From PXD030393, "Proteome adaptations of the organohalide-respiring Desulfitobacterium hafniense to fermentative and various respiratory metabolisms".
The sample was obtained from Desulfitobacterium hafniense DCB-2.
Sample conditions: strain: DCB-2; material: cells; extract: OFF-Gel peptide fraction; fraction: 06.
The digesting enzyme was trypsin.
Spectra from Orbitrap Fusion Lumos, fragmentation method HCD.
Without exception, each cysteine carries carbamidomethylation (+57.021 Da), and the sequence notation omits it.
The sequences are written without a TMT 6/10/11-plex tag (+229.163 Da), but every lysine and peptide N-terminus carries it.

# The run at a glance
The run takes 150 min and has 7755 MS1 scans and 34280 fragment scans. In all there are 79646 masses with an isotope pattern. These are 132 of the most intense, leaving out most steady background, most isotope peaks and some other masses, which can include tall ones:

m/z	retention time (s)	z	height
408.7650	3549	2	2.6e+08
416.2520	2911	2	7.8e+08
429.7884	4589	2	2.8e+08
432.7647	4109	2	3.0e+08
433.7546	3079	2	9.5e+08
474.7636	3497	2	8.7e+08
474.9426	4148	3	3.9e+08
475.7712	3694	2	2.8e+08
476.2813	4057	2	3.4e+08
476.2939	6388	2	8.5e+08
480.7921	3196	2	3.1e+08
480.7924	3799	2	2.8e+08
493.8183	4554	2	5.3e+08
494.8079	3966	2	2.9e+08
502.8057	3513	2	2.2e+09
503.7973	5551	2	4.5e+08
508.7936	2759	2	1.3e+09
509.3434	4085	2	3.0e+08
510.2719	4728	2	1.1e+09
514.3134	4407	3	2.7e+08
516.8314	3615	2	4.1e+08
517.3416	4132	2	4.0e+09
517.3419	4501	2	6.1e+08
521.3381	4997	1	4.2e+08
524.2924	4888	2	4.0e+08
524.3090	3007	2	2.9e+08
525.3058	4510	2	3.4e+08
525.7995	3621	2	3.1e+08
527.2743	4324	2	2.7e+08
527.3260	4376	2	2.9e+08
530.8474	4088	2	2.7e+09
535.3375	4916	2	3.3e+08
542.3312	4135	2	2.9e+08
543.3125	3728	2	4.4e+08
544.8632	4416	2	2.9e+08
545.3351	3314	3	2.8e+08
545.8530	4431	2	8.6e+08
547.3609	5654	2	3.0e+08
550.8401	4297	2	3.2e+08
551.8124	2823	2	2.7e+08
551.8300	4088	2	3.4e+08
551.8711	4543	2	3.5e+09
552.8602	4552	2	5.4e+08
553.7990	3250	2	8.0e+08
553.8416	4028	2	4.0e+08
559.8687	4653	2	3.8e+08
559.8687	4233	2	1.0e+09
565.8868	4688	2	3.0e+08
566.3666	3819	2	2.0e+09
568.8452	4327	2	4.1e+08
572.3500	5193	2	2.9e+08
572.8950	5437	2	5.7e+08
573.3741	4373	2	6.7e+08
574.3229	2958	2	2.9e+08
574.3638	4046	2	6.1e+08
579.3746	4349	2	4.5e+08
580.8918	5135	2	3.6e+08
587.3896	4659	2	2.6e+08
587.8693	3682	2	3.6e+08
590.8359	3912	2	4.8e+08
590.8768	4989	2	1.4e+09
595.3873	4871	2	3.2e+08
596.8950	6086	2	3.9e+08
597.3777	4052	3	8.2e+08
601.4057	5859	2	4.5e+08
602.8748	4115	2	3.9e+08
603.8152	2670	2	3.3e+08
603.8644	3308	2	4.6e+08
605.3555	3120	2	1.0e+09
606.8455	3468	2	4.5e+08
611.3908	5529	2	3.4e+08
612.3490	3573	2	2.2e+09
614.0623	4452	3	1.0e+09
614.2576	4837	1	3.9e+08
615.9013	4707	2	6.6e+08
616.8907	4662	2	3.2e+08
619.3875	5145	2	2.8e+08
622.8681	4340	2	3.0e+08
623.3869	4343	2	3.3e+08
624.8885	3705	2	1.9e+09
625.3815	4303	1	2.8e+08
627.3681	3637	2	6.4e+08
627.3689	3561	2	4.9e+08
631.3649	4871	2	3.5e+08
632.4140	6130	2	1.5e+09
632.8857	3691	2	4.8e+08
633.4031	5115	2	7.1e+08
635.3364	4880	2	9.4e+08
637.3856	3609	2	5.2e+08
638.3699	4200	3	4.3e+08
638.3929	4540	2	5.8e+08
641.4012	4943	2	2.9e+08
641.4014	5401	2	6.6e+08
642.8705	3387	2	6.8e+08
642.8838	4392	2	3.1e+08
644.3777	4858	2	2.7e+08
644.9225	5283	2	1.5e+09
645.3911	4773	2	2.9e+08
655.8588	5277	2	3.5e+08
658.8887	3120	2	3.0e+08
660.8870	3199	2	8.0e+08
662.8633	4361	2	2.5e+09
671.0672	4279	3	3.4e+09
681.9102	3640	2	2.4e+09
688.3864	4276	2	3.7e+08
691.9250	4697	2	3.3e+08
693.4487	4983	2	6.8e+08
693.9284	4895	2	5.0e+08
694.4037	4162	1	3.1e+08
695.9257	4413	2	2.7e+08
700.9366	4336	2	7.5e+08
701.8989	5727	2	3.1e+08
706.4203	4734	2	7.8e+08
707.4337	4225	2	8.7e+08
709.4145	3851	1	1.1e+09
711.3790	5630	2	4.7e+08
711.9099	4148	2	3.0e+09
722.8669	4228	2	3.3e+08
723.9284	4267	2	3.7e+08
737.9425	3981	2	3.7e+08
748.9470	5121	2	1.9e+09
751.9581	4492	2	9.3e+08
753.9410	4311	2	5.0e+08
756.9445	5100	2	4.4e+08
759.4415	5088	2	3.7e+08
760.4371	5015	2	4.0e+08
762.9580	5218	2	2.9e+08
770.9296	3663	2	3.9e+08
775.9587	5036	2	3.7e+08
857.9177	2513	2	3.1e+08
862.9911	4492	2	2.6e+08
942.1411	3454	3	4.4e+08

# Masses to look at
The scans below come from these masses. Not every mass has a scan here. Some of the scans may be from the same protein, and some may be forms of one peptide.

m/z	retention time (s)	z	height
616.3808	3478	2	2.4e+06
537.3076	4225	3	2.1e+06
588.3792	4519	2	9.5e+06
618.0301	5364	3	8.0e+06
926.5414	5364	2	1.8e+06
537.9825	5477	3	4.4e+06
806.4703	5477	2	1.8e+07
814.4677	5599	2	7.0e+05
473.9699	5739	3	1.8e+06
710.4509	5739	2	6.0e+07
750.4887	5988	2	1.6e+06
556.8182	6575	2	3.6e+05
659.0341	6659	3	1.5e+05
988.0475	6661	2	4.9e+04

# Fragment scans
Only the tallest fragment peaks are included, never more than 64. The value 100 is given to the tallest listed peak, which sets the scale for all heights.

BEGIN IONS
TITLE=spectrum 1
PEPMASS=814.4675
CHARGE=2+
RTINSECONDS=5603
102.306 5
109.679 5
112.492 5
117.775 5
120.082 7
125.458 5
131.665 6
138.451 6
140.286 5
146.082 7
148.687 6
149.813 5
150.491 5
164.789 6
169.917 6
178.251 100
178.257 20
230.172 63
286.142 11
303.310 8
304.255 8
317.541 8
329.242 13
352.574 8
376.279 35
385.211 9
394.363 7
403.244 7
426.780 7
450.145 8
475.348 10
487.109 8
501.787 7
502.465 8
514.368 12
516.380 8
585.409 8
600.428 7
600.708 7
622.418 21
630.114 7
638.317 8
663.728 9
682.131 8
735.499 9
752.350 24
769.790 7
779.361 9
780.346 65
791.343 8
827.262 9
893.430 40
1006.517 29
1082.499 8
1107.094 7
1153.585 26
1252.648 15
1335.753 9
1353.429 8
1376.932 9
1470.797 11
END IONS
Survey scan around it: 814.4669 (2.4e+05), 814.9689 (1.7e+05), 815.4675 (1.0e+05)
Fragment assignments:
376.279	y(1) +K
475.348	y(2) +V
622.418	y(3) +F
735.499	y(4) +L
780.346	b(5)
893.430	b(6) +I
1006.517	b(7) +L
1153.585	b(8) +F
1252.648	b(9) +V
752.350	a(5)
120.082	immonium F
230.172	tag ion
Peptide call: M[+31.9898]NSGEILFVK
Estimated probability: 85%
Alternatives: other - 15%
Source protein: CRISPR-associated protein, CT1132 family (Dhaf_3938, B8FSG4)

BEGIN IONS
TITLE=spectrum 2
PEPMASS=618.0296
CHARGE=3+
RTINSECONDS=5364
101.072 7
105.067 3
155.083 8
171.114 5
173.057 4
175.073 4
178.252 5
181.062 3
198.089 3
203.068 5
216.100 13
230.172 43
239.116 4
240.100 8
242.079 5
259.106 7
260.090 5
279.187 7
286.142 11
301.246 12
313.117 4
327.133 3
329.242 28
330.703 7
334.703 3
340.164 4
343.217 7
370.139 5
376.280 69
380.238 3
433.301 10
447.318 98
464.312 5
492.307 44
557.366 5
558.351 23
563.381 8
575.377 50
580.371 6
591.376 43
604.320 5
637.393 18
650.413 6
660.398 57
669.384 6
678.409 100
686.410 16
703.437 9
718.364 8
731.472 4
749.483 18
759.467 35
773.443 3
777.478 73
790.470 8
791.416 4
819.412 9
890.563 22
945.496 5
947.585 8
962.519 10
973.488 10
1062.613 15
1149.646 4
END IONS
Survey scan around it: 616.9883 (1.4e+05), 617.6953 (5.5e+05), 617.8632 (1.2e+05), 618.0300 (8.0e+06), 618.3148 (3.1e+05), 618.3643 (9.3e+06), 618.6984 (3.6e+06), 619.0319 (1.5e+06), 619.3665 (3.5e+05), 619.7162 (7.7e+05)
Fragment assignments:
376.280	y(1) +K
447.318	y(2) +A
575.377	y(3) +Q
703.437	y(4) +Q
790.470	y(5) +S
962.519	y(7) +GD
329.242	b(1) +V
492.307	b(2) +Y
591.376	b(3) +V
678.409	b(4) +S
777.478	b(5) +V
890.563	b(6) +L
947.585	b(7) +G
1062.613	b(8) +D
1149.646	b(9) +S
557.366	y(3)-H2O
558.351	y(3)-NH3
686.410	y(4)-NH3
773.443	y(5)-NH3
945.496	y(7)-NH3
660.398	b(4)-H2O
759.467	b(5)-H2O
301.246	a(1)
464.312	a(2)
563.381	a(3)
650.413	a(4)
749.483	a(5)
171.114	int. LG
173.057	int. GD
175.073	int. DS-CO
198.089	int. SQ-H2O
203.068	int. DS
216.100	int. SQ
242.079	int. GDS-H2O
260.090	int. GDS
286.142	int. LGD
101.072	immonium Q
230.172	tag ion
Peptide call: VYVSVLGDSQQAK
Estimated probability: 99%
Source protein: Ribosome-binding factor A (rbfA, B8FR05)

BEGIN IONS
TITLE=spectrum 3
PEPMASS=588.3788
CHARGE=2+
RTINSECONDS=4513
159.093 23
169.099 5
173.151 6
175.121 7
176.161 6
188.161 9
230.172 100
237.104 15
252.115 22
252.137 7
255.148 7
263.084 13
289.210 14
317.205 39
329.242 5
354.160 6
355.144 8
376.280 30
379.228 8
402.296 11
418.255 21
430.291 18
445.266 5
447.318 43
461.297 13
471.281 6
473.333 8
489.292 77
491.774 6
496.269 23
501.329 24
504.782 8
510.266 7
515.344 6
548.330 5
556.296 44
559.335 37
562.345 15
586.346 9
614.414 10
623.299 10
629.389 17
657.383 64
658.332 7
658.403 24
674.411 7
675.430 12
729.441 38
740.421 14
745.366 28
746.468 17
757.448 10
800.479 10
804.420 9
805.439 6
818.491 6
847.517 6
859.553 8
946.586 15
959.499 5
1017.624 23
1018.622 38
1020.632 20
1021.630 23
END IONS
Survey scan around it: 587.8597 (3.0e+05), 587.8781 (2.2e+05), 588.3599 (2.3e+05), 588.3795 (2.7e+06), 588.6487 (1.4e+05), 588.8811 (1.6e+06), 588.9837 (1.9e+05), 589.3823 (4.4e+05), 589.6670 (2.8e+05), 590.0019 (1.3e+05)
Fragment assignments:
376.280	y(1) +K
447.318	y(2) +A
562.345	y(3) +D
675.430	y(4) +L
746.468	y(5) +A
859.553	y(6) +I
317.205	b(1) +S
430.291	b(2) +I
501.329	b(3) +A
614.414	b(4) +L
729.441	b(5) +D
800.479	b(6) +A
658.403	y(4)-NH3
289.210	a(1)
402.296	a(2)
473.333	a(3)
230.172	tag ion
Peptide call: SIALDAK
Estimated probability: 99%
Source protein: Flagellin (Dhaf_4167, B8FTT3)

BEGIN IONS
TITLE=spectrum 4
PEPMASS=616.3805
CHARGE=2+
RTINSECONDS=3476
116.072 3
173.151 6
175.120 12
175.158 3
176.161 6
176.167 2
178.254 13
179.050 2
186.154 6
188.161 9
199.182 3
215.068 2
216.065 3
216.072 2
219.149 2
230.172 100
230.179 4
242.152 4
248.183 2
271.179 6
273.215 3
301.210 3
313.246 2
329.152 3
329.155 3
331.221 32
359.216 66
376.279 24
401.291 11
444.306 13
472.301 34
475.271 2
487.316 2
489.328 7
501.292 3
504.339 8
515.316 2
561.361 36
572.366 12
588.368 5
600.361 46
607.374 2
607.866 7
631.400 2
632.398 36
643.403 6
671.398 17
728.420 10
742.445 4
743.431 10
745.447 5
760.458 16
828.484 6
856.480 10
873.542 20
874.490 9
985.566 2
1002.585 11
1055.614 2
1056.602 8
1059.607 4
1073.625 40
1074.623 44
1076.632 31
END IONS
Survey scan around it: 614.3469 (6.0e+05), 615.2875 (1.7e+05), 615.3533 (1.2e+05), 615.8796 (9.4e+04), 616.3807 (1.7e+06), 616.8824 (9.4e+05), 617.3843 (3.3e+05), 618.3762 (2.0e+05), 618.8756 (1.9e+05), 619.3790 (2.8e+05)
Fragment assignments:
376.279	y(1) +K
504.339	y(2) +Q
561.361	y(3) +G
632.398	y(4) +A
760.458	y(5) +Q
873.542	y(6) +L
359.216	b(1) +E
472.301	b(2) +L
600.361	b(3) +Q
671.398	b(4) +A
728.420	b(5) +G
856.480	b(6) +Q
487.316	y(2)-NH3
743.431	y(5)-NH3
331.221	a(1)
444.306	a(2)
572.366	a(3)
643.403	a(4)
828.484	a(6)
607.374	parent-H2O++
607.866	parent-NH3++
242.152	int. LQ
230.172	tag ion
Peptide call: ELQAGQK
Estimated probability: 99%
Source protein: Uncharacterized protein (Dhaf_2216, B8FSN8)

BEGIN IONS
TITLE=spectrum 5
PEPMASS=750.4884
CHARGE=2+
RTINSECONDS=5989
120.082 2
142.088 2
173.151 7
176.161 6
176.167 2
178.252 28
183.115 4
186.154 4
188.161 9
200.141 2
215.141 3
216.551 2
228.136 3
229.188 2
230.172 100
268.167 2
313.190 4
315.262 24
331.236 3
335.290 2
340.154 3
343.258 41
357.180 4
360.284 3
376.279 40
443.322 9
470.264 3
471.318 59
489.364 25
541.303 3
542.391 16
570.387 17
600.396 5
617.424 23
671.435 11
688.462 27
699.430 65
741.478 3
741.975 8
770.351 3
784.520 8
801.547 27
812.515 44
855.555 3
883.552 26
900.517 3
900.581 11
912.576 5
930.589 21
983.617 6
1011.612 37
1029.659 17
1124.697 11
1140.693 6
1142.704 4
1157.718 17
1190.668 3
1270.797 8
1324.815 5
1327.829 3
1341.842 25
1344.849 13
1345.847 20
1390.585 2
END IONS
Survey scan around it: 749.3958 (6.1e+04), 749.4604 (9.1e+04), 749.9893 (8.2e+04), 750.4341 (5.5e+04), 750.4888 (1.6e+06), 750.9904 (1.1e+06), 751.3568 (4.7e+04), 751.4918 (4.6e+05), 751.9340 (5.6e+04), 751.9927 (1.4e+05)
Fragment assignments:
376.279	y(1) +K
489.364	y(2) +L
617.424	y(3) +Q
688.462	y(4) +A
801.547	y(5) +L
930.589	y(6) +E
1029.659	y(7) +V
1157.718	y(8) +Q
343.258	b(1) +L
471.318	b(2) +Q
570.387	b(3) +V
699.430	b(4) +E
812.515	b(5) +L
883.552	b(6) +A
1011.612	b(7) +Q
1124.697	b(8) +L
600.396	y(3)-NH3
671.435	y(4)-NH3
784.520	y(5)-NH3
912.576	y(6)-H2O
1140.693	y(8)-NH3
315.262	a(1)
443.322	a(2)
542.391	a(3)
855.555	a(6)
983.617	a(7)
741.478	parent-H2O++
741.975	parent-NH3++
200.141	int. QV-CO
228.136	int. QV
313.190	int. LAQ
357.180	int. QVE
470.264	int. QVEL
230.172	tag ion
Peptide call: LQVELAQLK
Estimated probability: 99%
Source protein: GTPase HflX (hflX, B8FWD8)

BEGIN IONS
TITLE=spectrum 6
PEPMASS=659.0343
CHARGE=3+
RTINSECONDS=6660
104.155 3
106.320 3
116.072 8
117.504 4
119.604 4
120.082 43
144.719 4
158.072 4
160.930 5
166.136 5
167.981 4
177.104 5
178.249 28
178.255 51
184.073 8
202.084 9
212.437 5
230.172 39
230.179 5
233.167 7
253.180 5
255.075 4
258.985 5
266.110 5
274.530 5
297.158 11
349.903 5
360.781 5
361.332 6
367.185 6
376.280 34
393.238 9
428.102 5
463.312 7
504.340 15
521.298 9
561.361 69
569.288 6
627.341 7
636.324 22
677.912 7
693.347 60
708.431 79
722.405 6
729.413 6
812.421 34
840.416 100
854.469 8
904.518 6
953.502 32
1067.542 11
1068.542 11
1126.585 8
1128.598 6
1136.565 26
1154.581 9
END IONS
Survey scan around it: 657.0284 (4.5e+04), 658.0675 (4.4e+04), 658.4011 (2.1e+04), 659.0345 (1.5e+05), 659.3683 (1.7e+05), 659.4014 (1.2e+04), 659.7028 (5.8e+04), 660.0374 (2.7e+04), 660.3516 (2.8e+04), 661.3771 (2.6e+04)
Fragment assignments:
376.280	y(1) +K
504.340	y(2) +Q
561.361	y(3) +G
708.431	y(4) +F
393.238	b(1) +Y
521.298	b(2) +Q
636.324	b(3) +N[+0.9840]
693.347	b(4) +G
840.416	b(5) +F
953.502	b(6) +I
1067.542	b(7) +N
1154.581	b(8) +S
1136.565	b(8)-H2O
812.421	a(5)
1126.585	a(8)
184.073	int. NS-H2O
202.084	int. NS
120.082	immonium F
230.172	tag ion
1068.542	b(7) isotope
Peptide call: YQN[+0.9840]GFINSIFGQK
Estimated probability: 98%
Source protein: Uncharacterized protein (Dhaf_0992, B8FYG5)

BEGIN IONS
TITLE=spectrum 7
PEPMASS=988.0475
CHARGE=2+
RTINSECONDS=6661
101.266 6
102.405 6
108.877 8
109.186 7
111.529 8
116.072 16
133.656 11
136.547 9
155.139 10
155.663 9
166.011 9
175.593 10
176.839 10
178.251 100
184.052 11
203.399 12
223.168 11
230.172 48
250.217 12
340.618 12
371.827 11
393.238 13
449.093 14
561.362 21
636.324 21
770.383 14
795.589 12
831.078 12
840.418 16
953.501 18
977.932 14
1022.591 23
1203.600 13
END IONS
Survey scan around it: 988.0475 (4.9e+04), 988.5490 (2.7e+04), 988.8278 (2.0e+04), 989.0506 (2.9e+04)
Same neutral mass as scan 6, at another charge and at about the same time. Shared peaks include scan 6's b(1), b(3), b(5), b(6) and y(3).
Fragment assignments:
561.362	y(3) +GQK
1022.591	y(7)
393.238	b(1) +Y
636.324	b(3) +QN[+0.9840]
840.418	b(5) +GF
953.501	b(6) +I
230.172	tag ion
Peptide call: YQN[+0.9840]GFINSIFGQK
Estimated probability: 65%
Alternatives: YQ[+0.9840]NGFINSIFGQK - 10%; other - 25%
Localization is not certain.
Source protein: Uncharacterized protein (Dhaf_0992, B8FYG5), if the peptide is right

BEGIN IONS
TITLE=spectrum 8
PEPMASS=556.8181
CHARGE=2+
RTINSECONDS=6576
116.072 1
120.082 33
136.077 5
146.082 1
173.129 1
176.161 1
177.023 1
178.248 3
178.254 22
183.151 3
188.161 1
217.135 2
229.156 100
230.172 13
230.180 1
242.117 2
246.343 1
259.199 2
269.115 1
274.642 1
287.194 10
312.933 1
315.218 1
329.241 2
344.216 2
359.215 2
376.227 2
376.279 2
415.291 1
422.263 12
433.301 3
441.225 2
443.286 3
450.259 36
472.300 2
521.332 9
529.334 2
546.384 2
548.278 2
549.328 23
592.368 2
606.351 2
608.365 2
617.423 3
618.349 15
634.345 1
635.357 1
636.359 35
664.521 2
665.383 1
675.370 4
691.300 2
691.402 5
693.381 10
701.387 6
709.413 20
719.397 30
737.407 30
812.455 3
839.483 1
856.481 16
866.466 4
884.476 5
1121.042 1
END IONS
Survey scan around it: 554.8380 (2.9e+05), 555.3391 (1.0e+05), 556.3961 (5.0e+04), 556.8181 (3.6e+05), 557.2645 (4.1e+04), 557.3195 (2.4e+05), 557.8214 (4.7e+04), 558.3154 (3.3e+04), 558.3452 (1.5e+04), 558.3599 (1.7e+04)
Fragment assignments:
229.156	y(2) +PL
376.227	y(3) +F
287.194	b(1) +G
450.259	b(2) +Y
549.328	b(3) +V
636.359	b(4) +S
737.407	b(5) +T
884.476	b(6) +F
618.349	b(4)-H2O
719.397	b(5)-H2O
866.466	b(6)-H2O
259.199	a(1)
422.263	a(2)
521.332	a(3)
608.365	a(4)
709.413	a(5)
856.481	a(6)
120.082	immonium F
136.077	immonium Y
230.172	tag ion
Peptide call: GYVSTFPL
Estimated probability: 98%
Source protein: Uncharacterized protein (Dhaf_0992, B8FYG5)

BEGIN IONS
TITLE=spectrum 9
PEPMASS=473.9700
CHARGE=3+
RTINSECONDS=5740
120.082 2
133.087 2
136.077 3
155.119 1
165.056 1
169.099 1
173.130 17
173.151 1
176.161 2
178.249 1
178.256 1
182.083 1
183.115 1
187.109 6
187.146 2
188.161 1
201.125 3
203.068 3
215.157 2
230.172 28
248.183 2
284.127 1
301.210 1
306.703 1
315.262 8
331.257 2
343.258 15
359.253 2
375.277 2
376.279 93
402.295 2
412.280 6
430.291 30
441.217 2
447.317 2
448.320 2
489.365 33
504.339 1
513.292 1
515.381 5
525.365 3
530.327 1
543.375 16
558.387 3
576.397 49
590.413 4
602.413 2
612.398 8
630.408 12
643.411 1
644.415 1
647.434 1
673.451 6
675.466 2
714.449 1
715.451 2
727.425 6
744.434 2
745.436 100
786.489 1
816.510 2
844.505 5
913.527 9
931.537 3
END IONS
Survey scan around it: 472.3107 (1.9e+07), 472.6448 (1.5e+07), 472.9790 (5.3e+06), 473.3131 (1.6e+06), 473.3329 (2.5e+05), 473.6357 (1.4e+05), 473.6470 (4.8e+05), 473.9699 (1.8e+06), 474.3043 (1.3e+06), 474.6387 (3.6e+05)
Fragment assignments:
376.279	y(1) +K
489.365	y(2) +I
576.397	y(3) +S
675.466	y(4) +V
343.258	b(1) +I
430.291	b(2) +S
543.375	b(3) +L
630.408	b(4) +S
745.436	b(5) +D
844.505	b(6) +V
931.537	b(7) +S
359.253	y(1)-NH3
558.387	y(3)-H2O
530.327	y(8)-H2O++
412.280	b(2)-H2O
525.365	b(3)-H2O
612.398	b(4)-H2O
727.425	b(5)-H2O
913.527	b(7)-H2O
315.262	a(1)
402.295	a(2)
515.381	a(3)
602.413	a(4)
816.510	a(6)
169.099	int. VS-H2O
173.130	int. SL-CO
183.115	int. SL-H2O
187.109	int. VS
201.125	int. SL
203.068	int. SD
230.172	tag ion
Peptide call: ISLSDVSIK
Estimated probability: 99%
Source protein: CRISPR-associated protein, CT1132 family (Dhaf_3938, B8FSG4)

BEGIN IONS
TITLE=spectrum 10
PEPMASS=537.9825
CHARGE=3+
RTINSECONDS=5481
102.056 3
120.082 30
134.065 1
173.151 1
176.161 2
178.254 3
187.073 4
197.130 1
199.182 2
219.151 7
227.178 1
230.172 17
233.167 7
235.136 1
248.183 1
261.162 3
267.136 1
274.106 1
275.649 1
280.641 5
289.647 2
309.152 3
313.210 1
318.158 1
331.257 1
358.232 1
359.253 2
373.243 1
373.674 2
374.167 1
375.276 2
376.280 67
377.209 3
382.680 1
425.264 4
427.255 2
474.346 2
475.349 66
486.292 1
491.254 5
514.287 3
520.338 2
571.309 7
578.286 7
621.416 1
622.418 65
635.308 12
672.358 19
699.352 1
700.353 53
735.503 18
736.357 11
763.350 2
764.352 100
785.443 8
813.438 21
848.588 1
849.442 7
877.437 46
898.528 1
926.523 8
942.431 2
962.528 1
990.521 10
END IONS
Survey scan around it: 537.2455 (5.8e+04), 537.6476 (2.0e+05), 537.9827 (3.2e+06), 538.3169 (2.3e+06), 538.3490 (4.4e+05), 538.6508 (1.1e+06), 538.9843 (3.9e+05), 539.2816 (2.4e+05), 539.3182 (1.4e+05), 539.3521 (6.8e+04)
Compared with scan 1, this peptide measures about 15.99 Da lighter. Shared peaks include scan 1's y(1), y(2), y(3) and y(4). Moved by the same mass: scan 1's b(5) to 764.352, b(6) to 877.437, b(7) to 990.521.
Fragment assignments:
376.280	y(1) +K
475.349	y(2) +V
622.418	y(3) +F
735.503	y(4) +L
848.588	y(5) +I
377.209	b(1) +M[+15.9949]
491.254	b(2) +N
578.286	b(3) +S
635.308	b(4) +G
764.352	b(5) +E
877.437	b(6) +I
990.521	b(7) +L
359.253	y(1)-NH3
427.255	b(2)-CH4SO
514.287	b(3)-CH4SO
571.309	b(4)-CH4SO
700.353	b(5)-CH4SO
813.438	b(6)-CH4SO
926.523	b(7)-CH4SO
736.357	a(5)
849.442	a(6)
962.528	a(7)
187.073	int. GE
199.182	int. IL-CO
227.178	int. IL
233.167	int. LF-CO
261.162	int. LF
274.106	int. SGE
102.056	immonium E
120.082	immonium F
230.172	tag ion
Peptide call: M[+15.9949]NSGEILFVK
Estimated probability: 99%
Source protein: CRISPR-associated protein, CT1132 family (Dhaf_3938, B8FSG4)

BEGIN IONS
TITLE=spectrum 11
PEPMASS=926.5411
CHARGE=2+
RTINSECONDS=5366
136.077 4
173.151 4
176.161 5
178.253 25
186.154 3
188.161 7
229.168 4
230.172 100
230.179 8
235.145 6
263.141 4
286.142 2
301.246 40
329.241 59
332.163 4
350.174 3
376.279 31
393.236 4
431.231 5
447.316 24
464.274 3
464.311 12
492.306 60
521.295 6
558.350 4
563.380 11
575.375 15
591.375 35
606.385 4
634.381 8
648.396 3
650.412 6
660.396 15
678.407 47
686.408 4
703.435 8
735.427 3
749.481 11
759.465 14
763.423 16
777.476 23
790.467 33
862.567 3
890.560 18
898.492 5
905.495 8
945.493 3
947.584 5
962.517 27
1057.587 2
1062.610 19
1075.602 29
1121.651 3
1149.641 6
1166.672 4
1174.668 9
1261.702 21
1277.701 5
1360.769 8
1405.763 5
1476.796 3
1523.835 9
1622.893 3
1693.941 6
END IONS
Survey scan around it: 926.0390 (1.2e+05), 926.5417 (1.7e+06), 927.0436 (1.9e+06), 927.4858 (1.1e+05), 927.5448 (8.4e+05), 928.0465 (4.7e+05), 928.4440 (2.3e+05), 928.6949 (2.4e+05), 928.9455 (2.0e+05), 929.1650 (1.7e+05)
The same neutral mass as scan 2, in a different charge state and at about the same time. Recurring here: that scan's b(8), b(9), y(1), y(2), y(3), y(4), y(5) and y(7).
Fragment assignments:
376.279	y(1) +K
447.316	y(2) +A
575.375	y(3) +Q
703.435	y(4) +Q
790.467	y(5) +S
905.495	y(6) +D
962.517	y(7) +G
1075.602	y(8) +L
1174.668	y(9) +V
1261.702	y(10) +S
1360.769	y(11) +V
1523.835	y(12) +Y
329.241	b(1) +V
492.306	b(2) +Y
591.375	b(3) +V
678.407	b(4) +S
777.476	b(5) +V
890.560	b(6) +L
947.584	b(7) +G
1062.610	b(8) +D
1149.641	b(9) +S
1277.701	b(10) +Q
1405.763	b(11) +Q
1476.796	b(12) +A
558.350	y(3)-NH3
686.408	y(4)-NH3
945.493	y(7)-NH3
1057.587	y(8)-H2O
660.396	b(4)-H2O
759.465	b(5)-H2O
301.246	a(1)
464.311	a(2)
563.380	a(3)
650.412	a(4)
749.481	a(5)
862.567	a(6)
1121.651	a(9)
235.145	int. YV-CO
263.141	int. YV
286.142	int. LGD
332.163	int. YVS-H2O
350.174	int. YVS
136.077	immonium Y
230.172	tag ion
Peptide call: VYVSVLGDSQQAK
Estimated probability: 99%
Source protein: Ribosome-binding factor A (rbfA, B8FR05)

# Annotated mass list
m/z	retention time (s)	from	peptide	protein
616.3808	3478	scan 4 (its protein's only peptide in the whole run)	ELQAGQK	Uncharacterized protein (B8FSN8) (rests on one peptide)
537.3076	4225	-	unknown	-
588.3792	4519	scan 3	SIALDAK	Flagellin (B8FTT3)
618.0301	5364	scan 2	VYVSVLGDSQQAK	rbfA
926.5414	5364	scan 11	VYVSVLGDSQQAK	rbfA
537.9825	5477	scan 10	M[+15.9949]NSGEILFVK	CRISPR-associated protein, CT1132 family (B8FSG4)
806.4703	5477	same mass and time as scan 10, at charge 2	M[+15.9949]NSGEILFVK	CRISPR-associated protein, CT1132 family (B8FSG4)
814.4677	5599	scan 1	M[+31.9898]NSGEILFVK	CRISPR-associated protein, CT1132 family (B8FSG4)
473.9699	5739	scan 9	ISLSDVSIK	CRISPR-associated protein, CT1132 family (B8FSG4)
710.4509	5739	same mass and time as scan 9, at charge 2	ISLSDVSIK	CRISPR-associated protein, CT1132 family (B8FSG4)
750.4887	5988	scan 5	LQVELAQLK	hflX
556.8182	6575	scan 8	GYVSTFPL	Uncharacterized protein (B8FYG5)
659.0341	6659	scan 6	YQN[+0.9840]GFINSIFGQK	Uncharacterized protein (B8FYG5)
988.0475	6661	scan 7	YQN[+0.9840]GFINSIFGQK (uncertain)	Uncharacterized protein (B8FYG5), if the peptide is right

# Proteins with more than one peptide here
- Scans 1, 9 and 10: 2 peptides of CRISPR-associated protein, CT1132 family (Dhaf_3938, B8FSG4). These scans cover residues 1-10 and 38-46 of its 316 residues.
- Scans 6 and 8: 2 peptides of Uncharacterized protein (Dhaf_0992, B8FYG5). These scans cover residues 308-320 and 391-398 of its 533 residues. Scan 7 may belong here too.